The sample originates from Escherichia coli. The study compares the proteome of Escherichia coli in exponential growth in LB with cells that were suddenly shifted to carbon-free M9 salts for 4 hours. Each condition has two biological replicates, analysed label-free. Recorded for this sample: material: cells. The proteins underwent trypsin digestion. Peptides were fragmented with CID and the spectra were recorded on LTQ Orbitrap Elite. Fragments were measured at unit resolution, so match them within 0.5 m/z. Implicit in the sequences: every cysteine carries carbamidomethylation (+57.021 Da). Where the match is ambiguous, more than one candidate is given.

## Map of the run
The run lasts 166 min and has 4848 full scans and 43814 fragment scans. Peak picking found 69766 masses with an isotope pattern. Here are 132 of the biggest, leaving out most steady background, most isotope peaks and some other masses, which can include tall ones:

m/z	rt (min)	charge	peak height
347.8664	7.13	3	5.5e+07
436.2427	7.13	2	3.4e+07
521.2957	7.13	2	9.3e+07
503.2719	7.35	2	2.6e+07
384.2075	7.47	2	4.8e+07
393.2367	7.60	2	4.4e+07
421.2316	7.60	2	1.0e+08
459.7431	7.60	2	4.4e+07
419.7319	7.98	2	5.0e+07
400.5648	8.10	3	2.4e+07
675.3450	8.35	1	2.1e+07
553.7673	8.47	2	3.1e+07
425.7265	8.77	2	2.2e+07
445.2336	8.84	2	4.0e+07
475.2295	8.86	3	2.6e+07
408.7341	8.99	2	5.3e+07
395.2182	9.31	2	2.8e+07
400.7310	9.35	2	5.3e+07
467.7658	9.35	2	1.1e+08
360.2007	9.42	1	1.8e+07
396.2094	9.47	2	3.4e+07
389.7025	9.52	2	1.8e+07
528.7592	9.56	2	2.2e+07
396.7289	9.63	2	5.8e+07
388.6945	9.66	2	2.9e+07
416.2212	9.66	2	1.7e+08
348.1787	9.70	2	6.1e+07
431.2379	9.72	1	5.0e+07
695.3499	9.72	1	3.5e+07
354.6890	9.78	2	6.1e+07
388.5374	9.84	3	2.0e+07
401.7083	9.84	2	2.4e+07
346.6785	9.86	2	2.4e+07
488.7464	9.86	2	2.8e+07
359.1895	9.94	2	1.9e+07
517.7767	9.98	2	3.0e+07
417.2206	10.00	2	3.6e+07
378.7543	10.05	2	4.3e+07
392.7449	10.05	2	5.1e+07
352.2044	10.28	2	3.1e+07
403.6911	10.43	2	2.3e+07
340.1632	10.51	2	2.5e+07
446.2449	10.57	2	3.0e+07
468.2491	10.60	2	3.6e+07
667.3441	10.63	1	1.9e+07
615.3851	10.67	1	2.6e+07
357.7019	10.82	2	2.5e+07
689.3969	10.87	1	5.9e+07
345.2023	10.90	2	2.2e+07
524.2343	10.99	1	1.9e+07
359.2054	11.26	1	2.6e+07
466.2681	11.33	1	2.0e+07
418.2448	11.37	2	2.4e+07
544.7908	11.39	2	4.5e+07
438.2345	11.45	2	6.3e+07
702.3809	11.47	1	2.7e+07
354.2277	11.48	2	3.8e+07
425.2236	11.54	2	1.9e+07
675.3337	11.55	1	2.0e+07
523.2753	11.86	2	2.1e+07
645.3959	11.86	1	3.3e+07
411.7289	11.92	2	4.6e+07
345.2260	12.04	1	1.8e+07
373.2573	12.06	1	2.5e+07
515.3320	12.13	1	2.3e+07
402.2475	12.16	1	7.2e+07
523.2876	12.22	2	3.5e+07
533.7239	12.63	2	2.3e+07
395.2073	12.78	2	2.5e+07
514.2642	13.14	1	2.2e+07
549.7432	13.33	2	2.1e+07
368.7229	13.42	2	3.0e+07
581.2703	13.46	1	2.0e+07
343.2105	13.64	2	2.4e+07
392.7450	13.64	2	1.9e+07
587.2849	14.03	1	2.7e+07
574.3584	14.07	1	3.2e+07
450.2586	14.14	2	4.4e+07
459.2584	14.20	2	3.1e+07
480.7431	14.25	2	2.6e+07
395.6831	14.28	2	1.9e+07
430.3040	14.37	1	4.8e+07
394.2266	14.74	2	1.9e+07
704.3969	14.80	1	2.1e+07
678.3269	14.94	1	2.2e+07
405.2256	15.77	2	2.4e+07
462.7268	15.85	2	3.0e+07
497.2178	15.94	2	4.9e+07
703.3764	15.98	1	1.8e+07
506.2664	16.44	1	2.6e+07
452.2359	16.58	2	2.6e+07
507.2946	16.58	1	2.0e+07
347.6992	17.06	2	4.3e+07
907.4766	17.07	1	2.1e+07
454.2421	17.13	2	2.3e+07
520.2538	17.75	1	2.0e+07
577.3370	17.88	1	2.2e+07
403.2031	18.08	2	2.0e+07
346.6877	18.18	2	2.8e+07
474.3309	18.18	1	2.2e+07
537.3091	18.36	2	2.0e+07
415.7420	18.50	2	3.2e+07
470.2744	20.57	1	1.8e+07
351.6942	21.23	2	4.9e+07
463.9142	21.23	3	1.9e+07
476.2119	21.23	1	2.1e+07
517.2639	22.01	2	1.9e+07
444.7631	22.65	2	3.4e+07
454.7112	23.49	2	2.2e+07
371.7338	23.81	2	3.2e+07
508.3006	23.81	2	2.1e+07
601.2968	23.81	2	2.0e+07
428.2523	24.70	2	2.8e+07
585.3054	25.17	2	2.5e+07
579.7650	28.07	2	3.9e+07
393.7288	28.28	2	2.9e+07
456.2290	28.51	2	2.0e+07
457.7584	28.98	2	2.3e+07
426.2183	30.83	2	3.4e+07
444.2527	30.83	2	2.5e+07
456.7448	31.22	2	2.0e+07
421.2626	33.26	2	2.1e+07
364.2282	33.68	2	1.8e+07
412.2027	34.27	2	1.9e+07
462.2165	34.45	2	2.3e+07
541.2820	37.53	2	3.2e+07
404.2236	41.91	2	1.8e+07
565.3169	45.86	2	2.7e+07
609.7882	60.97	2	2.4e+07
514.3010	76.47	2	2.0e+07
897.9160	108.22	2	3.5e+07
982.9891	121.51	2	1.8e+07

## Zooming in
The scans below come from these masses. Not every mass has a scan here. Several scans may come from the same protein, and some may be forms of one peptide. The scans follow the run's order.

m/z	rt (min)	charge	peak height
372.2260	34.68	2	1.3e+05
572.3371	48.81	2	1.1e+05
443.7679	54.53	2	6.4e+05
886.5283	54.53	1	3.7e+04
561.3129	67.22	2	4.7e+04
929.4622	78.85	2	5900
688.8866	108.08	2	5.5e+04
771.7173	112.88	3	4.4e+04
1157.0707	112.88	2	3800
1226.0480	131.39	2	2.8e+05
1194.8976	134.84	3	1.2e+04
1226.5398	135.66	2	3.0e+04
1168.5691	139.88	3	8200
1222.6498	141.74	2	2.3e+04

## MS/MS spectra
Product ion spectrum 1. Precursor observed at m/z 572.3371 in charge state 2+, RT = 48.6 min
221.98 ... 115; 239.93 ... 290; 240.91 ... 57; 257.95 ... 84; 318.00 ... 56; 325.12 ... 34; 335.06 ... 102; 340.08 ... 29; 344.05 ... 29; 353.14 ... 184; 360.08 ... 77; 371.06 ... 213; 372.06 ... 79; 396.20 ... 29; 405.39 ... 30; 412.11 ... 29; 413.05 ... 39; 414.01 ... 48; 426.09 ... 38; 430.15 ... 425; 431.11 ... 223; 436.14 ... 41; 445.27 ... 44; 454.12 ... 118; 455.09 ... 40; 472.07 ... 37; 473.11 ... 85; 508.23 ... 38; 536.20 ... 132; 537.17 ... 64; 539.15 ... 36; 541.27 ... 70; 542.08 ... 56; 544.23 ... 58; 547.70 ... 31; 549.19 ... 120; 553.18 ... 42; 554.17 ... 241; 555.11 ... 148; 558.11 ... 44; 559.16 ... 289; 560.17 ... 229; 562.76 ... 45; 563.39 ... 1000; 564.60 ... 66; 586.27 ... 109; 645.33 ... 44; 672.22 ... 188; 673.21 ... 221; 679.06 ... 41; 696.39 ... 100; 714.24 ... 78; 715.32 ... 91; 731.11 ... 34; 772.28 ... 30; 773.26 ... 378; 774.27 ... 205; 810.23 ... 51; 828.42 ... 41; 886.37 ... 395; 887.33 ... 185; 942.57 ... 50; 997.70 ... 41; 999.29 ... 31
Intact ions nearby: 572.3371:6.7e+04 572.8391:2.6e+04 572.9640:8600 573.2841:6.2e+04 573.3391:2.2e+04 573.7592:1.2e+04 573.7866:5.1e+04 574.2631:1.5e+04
Fragment annotation:
239.93	b2-H2O
257.95	b2
353.14	b3-H2O
371.06	b3
412.11	y4-H2O
413.05	y4-NH3
430.15	y4
454.12	b4-H2O
472.07	b4
559.16	y5
563.39	precursor-H2O^2+
672.22	y6
714.24	b6
773.26	y7
774.27	y7 isotope
886.37	y8
887.33	y8 isotope
Matches:
#1 EKLTIEPSVK [secure]
From: Chain length determinant protein (wzzB, P76372)

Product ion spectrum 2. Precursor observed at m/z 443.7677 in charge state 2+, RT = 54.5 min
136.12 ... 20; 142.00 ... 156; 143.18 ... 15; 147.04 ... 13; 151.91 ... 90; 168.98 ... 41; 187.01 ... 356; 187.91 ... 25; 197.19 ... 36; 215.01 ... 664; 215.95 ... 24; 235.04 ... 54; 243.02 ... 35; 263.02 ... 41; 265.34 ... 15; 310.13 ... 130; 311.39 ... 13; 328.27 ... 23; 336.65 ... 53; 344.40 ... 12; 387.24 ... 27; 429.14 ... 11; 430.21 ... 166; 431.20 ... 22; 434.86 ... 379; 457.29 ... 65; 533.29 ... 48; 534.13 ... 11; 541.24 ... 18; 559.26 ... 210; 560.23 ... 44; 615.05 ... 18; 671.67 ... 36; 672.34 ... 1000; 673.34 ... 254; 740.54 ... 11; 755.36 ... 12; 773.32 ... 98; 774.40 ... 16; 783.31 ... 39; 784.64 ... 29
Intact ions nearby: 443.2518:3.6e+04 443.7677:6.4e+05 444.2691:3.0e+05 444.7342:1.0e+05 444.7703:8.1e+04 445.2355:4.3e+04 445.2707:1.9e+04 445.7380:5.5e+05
Against scan 1, this peptide measures about 257.14 Da lighter. Shared peaks include that scan's y4, y5, y6 and y7. Moved by the same mass: that scan's b4 to 215.01 (b2 here), b6 to 457.29 (b4 here).
Fragment annotation:
147.04	y1
187.01	a2
197.19	b2-H2O
215.01	b2
310.13	b3-H2O
328.27	b3
336.65	y6^2+
387.24	y7^2+
430.21	y4
431.20	y4 isotope
434.86	precursor-H2O^2+
457.29	b4
541.24	y5-H2O
559.26	y5
560.23	y5 isotope
672.34	y6
673.34	y6 isotope
755.36	y7-H2O
773.32	y7
774.40	y7 isotope
Matches:
#1 LTIEPSVK [secure]
From: Chain length determinant protein (wzzB, P76372)

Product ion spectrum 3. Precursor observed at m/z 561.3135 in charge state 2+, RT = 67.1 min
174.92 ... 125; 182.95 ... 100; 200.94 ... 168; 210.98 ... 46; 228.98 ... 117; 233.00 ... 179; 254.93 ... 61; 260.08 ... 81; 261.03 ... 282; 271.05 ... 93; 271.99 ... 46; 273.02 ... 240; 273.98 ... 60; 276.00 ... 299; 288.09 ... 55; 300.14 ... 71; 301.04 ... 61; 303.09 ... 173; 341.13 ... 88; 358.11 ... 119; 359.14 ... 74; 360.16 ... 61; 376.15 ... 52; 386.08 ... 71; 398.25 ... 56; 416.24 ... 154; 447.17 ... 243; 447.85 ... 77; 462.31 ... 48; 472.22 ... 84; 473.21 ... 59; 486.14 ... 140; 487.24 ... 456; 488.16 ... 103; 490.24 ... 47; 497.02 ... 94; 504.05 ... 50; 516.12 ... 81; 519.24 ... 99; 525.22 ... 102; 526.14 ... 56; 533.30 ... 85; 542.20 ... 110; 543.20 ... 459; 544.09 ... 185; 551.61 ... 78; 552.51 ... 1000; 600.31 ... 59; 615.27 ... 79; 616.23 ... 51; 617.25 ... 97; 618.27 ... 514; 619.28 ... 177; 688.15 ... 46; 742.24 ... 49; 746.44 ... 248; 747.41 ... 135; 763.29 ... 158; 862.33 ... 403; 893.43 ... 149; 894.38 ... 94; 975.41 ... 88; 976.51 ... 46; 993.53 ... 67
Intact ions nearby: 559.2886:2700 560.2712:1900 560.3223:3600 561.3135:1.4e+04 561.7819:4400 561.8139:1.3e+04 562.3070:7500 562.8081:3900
Fragment annotation:
210.98	b2-H2O
228.98	b2
303.09	y2
358.11	b3-H2O
376.15	b3
398.25	y3-H2O
416.24	y3
447.17	y7^2+
486.14	b4-H2O
487.24	y4
488.16	y4 isotope
504.05	b4
552.51	precursor-H2O^2+
600.31	y5-H2O
617.25	b5-H2O
618.27	y5
619.28	y5 isotope
688.15	b6-H2O
746.44	y6
747.41	y6 isotope
893.43	y7
894.38	y7 isotope
975.41	b8
976.51	b8 isotope
Matches:
#1 EVFQMALRK [secure]
From: Spermidine/putrescine-binding periplasmic protein (potD, P0AFK9)

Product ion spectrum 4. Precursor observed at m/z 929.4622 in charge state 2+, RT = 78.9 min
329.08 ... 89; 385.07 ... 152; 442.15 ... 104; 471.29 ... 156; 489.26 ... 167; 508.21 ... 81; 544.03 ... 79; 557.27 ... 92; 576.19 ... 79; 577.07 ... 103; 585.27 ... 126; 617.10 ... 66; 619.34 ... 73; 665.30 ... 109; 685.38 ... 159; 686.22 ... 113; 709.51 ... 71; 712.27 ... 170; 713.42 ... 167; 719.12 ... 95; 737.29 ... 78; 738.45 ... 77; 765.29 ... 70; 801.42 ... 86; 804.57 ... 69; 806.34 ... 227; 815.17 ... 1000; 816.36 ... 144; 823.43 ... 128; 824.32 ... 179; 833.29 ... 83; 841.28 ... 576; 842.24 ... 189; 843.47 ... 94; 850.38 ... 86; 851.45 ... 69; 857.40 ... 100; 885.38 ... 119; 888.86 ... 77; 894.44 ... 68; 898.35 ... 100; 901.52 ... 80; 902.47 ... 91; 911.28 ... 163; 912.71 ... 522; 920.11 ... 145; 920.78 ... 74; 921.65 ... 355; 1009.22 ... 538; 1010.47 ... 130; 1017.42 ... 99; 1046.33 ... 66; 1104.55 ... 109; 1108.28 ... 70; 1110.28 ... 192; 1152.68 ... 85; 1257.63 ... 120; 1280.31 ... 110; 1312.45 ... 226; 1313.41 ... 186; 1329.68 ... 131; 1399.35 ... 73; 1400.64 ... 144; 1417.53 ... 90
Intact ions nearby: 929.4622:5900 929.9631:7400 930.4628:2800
Fragment annotation:
329.08	b3
385.07	y3
442.15	b4
665.30	y11^2+
712.27	y6
737.29	b7-H2O
765.29	y13^2+
815.17	y14^2+
824.32	y7-NH3
841.28	y7
842.24	y7 isotope
885.38	b8-NH3
902.47	b8
1017.42	b9
1312.45	y11-NH3
1313.41	y11-NH3 isotope
1329.68	y11
Matches:
#1 NDVISPEFDENGRPLR [secure]
From: tRNA (guanine-N(7)-)-methyltransferase (trmB, P0A8I6)

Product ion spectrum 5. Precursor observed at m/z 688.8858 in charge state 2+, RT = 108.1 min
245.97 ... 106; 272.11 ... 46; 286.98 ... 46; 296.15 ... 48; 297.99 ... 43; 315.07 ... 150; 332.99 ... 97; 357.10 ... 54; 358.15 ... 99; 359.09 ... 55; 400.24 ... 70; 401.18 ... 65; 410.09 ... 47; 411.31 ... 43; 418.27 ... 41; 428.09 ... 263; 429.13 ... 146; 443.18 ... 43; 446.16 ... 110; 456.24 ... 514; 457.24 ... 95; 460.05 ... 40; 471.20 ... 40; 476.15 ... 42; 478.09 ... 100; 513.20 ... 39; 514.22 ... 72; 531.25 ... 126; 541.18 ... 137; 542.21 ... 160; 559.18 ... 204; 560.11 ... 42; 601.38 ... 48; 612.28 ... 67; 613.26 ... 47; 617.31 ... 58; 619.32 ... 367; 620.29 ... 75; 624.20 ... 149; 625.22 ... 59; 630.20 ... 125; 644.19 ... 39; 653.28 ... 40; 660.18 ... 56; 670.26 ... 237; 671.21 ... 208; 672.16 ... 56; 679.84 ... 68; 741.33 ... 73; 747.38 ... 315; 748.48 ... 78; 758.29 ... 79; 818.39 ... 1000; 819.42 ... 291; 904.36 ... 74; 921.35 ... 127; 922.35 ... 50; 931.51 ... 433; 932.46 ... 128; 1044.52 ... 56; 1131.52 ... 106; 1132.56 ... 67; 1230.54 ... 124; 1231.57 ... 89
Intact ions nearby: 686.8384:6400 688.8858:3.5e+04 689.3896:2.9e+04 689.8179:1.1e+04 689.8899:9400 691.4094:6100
Fragment annotation:
245.97	b2
315.07	b3-H2O
332.99	b3
418.27	a4
428.09	b4-H2O
446.16	b4
456.24	y4
457.24	y4 isotope
531.25	a5
541.18	b5-H2O
542.21	b5-NH3
559.18	b5
560.11	b5 isotope
601.38	y5-H2O
612.28	b6-H2O
619.32	y5
620.29	y5 isotope
630.20	b6
679.84	precursor-H2O^2+
741.33	b7-NH3
747.38	y6
748.48	y6 isotope
758.29	b7
818.39	y7
819.42	y7 isotope
904.36	b8-NH3
921.35	b8
922.35	b8 isotope
931.51	y8
932.46	y8 isotope
1044.52	y9
1131.52	b10 or y10
1230.54	b11
1231.57	b11 isotope
Matches:
#1 MNSLIAQYPLVK [secure]
From: D-serine dehydratase (dsdA, P00926)

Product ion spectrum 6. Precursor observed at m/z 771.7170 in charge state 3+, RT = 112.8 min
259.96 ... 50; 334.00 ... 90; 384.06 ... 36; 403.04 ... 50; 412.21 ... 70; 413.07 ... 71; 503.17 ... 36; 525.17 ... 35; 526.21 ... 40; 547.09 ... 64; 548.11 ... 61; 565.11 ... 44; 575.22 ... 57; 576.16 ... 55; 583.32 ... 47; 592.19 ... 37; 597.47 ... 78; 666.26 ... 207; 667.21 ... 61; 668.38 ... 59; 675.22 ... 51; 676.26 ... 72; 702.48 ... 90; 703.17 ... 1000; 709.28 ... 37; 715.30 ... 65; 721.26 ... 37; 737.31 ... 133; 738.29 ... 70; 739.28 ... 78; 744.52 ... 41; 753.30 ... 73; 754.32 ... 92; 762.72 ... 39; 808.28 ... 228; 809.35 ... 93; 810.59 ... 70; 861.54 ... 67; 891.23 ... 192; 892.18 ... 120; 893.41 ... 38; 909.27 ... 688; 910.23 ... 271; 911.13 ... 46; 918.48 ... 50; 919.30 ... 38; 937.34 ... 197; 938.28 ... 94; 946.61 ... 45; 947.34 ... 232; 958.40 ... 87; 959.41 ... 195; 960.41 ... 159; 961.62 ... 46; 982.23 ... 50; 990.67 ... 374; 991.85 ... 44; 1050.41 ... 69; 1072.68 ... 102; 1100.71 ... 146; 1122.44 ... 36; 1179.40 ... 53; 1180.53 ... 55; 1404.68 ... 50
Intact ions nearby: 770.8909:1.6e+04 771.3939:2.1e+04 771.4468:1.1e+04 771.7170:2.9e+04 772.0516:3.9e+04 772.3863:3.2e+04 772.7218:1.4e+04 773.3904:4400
Fragment annotation:
259.96	y2
334.00	b3
403.04	b4-H2O
503.17	y4
592.19	b6
666.26	y5
667.21	y5 isotope
675.22	b7-H2O
676.26	b7-NH3
703.17	y12^2+
737.31	y6
738.29	y6 isotope
753.30	b14^2+
808.28	y7
809.35	y7 isotope
861.54	y15^2+
891.23	b9-H2O
892.18	b9-H2O isotope
909.27	b9
910.23	b9 isotope
918.48	y16^2+
937.34	y8
938.28	y8 isotope
947.34	y17^2+
990.67	y18^2+
1050.41	y9
1100.71	y20^2+
1179.40	y10
1404.68	y12
Matches:
#1 LGYSGNTTDPKEIEAAYNELK [secure]
From: Spermidine/putrescine-binding periplasmic protein (potD, P0AFK9)

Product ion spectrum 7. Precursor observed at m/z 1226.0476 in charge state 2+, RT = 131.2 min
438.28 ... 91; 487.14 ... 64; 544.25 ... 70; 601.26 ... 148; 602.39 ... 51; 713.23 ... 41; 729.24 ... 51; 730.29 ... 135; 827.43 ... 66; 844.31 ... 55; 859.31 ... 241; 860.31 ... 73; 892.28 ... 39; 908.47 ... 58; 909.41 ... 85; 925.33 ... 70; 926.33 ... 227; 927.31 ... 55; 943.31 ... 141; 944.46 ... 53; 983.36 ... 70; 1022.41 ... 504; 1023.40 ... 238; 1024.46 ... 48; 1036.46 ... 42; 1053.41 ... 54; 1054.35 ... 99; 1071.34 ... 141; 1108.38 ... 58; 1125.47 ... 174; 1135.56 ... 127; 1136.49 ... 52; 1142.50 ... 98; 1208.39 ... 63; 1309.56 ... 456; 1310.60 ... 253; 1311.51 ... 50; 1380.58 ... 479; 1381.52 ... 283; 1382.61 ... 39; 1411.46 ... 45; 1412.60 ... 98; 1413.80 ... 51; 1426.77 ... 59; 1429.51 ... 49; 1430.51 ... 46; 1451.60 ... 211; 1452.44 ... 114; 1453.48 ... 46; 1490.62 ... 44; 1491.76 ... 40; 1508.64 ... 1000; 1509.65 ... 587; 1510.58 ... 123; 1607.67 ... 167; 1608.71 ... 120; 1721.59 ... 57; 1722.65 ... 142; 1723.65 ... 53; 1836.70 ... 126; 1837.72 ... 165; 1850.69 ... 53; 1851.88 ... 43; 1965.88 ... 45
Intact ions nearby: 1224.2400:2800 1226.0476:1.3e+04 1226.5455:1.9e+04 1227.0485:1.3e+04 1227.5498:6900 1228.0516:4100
Fragment annotation:
438.28	y3
487.14	b4
601.26	y4
602.39	y4 isotope
713.23	y5-NH3
729.24	b6
730.29	y5
844.31	b7
859.31	y6
860.31	y6 isotope
925.33	b8-H2O
926.33	b8-NH3
927.31	b8-NH3 isotope
943.31	b8
944.46	b8 isotope
983.36	b9-NH3
1022.41	y7
1023.40	y7 isotope
1053.41	b10-H2O
1054.35	b10-NH3
1071.34	b10
1125.47	b11-NH3
1135.56	y8
1136.49	y8 isotope
1142.50	b11
1309.56	y10
1310.60	y10 isotope
1380.58	y11
1381.52	y11 isotope
1411.46	b14-H2O
1412.60	b14-NH3
1413.80	b14-NH3 isotope
1429.51	b14
1430.51	b14 isotope
1451.60	y12
1452.44	y12 isotope
1490.62	y13-H2O
1491.76	y13-H2O isotope
1508.64	y13
1509.65	y13 isotope
1607.67	y14
1608.71	y14 isotope
1721.59	b16
1722.65	y15
1723.65	y15 isotope
1836.70	y16
1837.72	y16 isotope
1850.69	b17
1851.88	b17 isotope
Matches:
#1 NGEWQNDVGAASSIYEEYYQK [secure]
From: Spermidine/putrescine-binding periplasmic protein (potD, P0AFK9)

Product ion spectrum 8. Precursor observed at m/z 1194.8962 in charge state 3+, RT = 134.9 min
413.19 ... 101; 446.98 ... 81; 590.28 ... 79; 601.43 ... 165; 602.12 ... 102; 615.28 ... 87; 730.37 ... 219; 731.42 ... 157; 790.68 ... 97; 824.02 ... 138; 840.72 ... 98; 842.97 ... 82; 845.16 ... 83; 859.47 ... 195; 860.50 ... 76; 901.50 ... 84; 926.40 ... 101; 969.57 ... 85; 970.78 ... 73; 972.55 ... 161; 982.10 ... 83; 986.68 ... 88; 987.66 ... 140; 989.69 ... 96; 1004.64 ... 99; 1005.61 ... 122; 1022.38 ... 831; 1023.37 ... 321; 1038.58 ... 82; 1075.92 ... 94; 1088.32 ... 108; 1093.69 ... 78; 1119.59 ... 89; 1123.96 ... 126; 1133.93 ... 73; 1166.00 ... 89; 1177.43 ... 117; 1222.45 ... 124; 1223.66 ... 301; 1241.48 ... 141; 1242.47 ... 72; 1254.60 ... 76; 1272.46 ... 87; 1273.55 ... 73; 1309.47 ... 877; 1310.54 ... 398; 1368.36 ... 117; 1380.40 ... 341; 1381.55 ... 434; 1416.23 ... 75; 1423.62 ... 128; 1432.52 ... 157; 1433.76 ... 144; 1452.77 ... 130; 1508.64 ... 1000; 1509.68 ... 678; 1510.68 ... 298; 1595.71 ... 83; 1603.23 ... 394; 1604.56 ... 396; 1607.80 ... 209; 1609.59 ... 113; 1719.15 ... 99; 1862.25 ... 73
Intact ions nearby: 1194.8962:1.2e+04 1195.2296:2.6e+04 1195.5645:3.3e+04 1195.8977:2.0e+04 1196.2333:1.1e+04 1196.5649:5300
Against scan 7, the neutral mass is about 1131.59 Da heavier. The peaks in common include that scan's y4, y5, y6, y7, y10, y11, y13 and y14.
Fragment annotation:
590.28	b5
601.43	y4
730.37	y5
859.47	y6
860.50	y6 isotope
1004.64	b9
1022.38	y7
1023.37	y7 isotope
1075.92	y18^2+
1222.45	y9
1309.47	y10
1310.54	y10 isotope
1380.40	y11
1432.52	b13
1452.77	y25-H2O^2+
1508.64	y13
1509.68	y13 isotope
1603.23	y28^2+
1607.80	y14
1719.15	b30^2+
Matches:
#1 TLYPDAETIKNGEWQNDVGAASSIYEEYYQK [secure]
From: Spermidine/putrescine-binding periplasmic protein (potD, P0AFK9)

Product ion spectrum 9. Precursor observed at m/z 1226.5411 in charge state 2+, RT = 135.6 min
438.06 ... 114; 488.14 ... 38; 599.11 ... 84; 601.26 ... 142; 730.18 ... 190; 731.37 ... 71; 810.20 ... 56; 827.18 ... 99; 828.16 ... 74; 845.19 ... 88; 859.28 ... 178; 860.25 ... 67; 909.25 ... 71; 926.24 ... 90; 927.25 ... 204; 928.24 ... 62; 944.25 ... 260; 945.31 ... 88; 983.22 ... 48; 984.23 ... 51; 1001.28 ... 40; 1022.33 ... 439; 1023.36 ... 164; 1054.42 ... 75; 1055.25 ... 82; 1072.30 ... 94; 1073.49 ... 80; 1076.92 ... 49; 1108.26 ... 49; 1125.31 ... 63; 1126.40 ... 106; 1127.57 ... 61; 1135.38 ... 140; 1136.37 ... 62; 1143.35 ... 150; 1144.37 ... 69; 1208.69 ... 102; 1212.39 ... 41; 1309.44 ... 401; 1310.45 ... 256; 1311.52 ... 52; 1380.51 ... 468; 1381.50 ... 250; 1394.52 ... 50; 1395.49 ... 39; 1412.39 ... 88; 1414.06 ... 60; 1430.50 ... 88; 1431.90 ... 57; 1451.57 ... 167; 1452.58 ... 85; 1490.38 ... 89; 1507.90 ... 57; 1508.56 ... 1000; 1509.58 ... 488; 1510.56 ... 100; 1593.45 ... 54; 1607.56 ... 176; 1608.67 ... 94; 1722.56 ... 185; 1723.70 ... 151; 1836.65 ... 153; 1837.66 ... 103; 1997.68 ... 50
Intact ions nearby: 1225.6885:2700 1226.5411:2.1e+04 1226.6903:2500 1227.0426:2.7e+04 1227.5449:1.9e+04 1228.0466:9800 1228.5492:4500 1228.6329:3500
Relative to scan 7, this peptide measures about 0.99 Da heavier. The peaks in common include that scan's y7, y8, y10, y11, y12, y13, y14 and y16.
Fragment annotation:
438.06	y3
488.14	b4
599.11	b5-NH3
601.26	y4
730.18	b6 or y5
827.18	b7-H2O
845.19	b7
859.28	y6
860.25	y6 isotope
926.24	b8-H2O
927.25	b8-NH3
928.24	b8-NH3 isotope
944.25	b8
945.31	b8 isotope
983.22	b9-H2O
984.23	b9-NH3
1001.28	b9
1022.33	y7
1023.36	y7 isotope
1054.42	b10-H2O
1055.25	b10-NH3
1072.30	b10
1073.49	b10 isotope
1125.31	b11-H2O
1126.40	b11-NH3
1127.57	b11-NH3 isotope
1135.38	y8
1136.37	y8 isotope
1143.35	b11
1144.37	b11 isotope
1212.39	b12-H2O
1309.44	y10
1310.45	y10 isotope
1380.51	y11
1381.50	y11 isotope
1412.39	b14-H2O
1430.50	b14
1451.57	y12
1452.58	y12 isotope
1508.56	y13
1509.58	y13 isotope
1593.45	b15
1607.56	y14
1608.67	y14 isotope
1722.56	b16
1723.70	b16 isotope
1836.65	y16
1837.66	y16 isotope
1997.68	b18-NH3
Matches:
#1 N[Deamidated]GEWQNDVGAASSIYEEYYQK [favoured]
#2 NGEWQ[Deamidated]NDVGAASSIYEEYYQK [outside chance]
From: Spermidine/putrescine-binding periplasmic protein (potD, P0AFK9), if the peptide is right

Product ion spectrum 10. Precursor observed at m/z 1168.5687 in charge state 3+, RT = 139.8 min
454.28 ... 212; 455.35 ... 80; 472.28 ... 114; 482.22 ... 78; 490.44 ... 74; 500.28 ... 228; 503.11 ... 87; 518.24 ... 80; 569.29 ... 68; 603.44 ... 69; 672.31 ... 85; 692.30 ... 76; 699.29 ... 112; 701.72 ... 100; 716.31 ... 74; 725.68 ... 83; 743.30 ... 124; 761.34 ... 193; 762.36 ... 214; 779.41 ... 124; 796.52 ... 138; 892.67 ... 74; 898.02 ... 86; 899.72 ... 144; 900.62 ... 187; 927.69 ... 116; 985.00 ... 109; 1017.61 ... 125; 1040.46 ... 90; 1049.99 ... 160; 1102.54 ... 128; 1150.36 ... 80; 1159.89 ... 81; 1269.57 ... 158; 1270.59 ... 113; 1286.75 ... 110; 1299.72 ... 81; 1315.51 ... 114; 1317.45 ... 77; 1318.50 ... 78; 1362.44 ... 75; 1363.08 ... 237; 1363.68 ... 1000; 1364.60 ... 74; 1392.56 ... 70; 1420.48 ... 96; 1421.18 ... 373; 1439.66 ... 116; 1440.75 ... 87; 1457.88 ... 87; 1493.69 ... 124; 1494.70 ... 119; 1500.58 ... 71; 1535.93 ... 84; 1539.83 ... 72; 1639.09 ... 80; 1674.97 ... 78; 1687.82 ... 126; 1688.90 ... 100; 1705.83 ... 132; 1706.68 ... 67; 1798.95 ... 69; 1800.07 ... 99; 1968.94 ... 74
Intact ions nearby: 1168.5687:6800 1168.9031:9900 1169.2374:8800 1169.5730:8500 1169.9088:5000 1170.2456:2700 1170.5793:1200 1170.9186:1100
Fragment annotation:
454.28	y4
455.35	y4 isotope
500.28	b4-H2O
518.24	b4
569.29	y5
761.34	b6-H2O
762.36	b6-NH3
779.41	b6 or y7-NH3
796.52	y7
985.00	y18^2+
1049.99	y19^2+
1159.89	b22-H2O^2+
1269.57	y11
1270.59	y11 isotope
1363.08	y26^2+
1420.48	y27^2+
1439.66	y13
1440.75	y13 isotope
1493.69	y28^2+
1687.82	y31^2+ or b16-H2O
1705.83	b16
1706.68	b16 isotope
1798.95	y16
1968.94	y18
Matches:
#1 ETTWFNPGTTSLAEGLPYVGLTEQDVQDAHAR [probable]
From: D-serine dehydratase (dsdA, P00926)

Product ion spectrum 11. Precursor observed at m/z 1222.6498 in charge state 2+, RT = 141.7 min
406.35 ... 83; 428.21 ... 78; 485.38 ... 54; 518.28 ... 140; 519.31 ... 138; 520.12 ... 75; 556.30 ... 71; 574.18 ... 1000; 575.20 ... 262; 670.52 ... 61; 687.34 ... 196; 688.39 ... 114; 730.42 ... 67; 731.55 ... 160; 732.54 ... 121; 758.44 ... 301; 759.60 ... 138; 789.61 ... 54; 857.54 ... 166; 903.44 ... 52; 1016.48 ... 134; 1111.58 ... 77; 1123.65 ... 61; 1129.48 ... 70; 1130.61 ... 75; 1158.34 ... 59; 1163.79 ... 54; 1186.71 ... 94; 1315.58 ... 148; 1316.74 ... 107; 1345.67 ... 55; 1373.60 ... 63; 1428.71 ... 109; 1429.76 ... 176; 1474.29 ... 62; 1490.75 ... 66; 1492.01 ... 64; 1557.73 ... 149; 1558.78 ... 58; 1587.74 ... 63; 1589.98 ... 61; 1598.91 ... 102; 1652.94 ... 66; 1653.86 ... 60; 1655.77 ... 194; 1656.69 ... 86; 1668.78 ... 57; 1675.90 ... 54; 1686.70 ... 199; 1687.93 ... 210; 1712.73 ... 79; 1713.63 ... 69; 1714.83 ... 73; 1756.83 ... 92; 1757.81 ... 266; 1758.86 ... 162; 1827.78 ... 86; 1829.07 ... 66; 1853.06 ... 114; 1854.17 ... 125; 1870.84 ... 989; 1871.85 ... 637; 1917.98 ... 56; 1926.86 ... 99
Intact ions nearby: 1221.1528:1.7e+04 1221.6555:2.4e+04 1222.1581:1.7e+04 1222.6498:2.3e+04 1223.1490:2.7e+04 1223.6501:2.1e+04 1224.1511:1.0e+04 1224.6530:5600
Fragment annotation:
406.35	y3
518.28	a5
556.30	y5-H2O
574.18	y5
575.20	y5 isotope
687.34	y6
758.44	y7
759.60	y7 isotope
857.54	y8
903.44	b10
1016.48	b11
1111.58	b12-H2O
1129.48	b12
1186.71	y11
1315.58	y12
1316.74	y12 isotope
1345.67	b14
1428.71	y13
1587.74	b16
1598.91	y15
1655.77	y16
1656.69	y16 isotope
1668.78	b17-H2O
1686.70	b17
1756.83	y17
1757.81	b18
1758.86	b18 isotope
1827.78	y18
1853.06	b19-H2O
1854.17	b19-H2O isotope
1870.84	b19
1871.85	b19 isotope
Matches:
#1 AFPETAATGGIIESELVAIPAMQK [secure]
From: D-serine dehydratase (dsdA, P00926)

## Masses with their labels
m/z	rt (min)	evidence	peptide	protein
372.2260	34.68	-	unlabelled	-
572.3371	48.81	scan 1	EKLTIEPSVK	wzzB
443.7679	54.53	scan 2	LTIEPSVK	wzzB
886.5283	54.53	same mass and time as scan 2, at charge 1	LTIEPSVK	wzzB
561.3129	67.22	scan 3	EVFQMALRK	potD
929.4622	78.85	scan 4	NDVISPEFDENGRPLR	trmB
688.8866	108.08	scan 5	MNSLIAQYPLVK	dsdA
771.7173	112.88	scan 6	LGYSGNTTDPKEIEAAYNELK	potD
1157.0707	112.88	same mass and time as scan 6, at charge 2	LGYSGNTTDPKEIEAAYNELK	potD
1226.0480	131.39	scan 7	NGEWQNDVGAASSIYEEYYQK	potD
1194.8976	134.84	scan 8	TLYPDAETIKNGEWQNDVGAASSIYEEYYQK	potD
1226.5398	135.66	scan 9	N[Deamidated]GEWQNDVGAASSIYEEYYQK (uncertain)	potD, if the peptide is right
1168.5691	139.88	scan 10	ETTWFNPGTTSLAEGLPYVGLTEQDVQDAHAR	dsdA
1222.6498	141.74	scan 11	AFPETAATGGIIESELVAIPAMQK	dsdA

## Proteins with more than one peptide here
- Scans 1 and 2: 2 peptides of Chain length determinant protein (wzzB, P76372). These scans cover residues 117-126 of its 326 residues.
- Scans 3, 6, 7 and 8: 4 peptides of Spermidine/putrescine-binding periplasmic protein (potD, P0AFK9). These scans cover residues 171-200 and 313-343 of its 348 residues. Scan 9 may belong here too.
- Scans 5, 10 and 11: 3 peptides of D-serine dehydratase (dsdA, P00926). These scans cover residues 6-17, 24-55 and 66-89 of its 442 residues.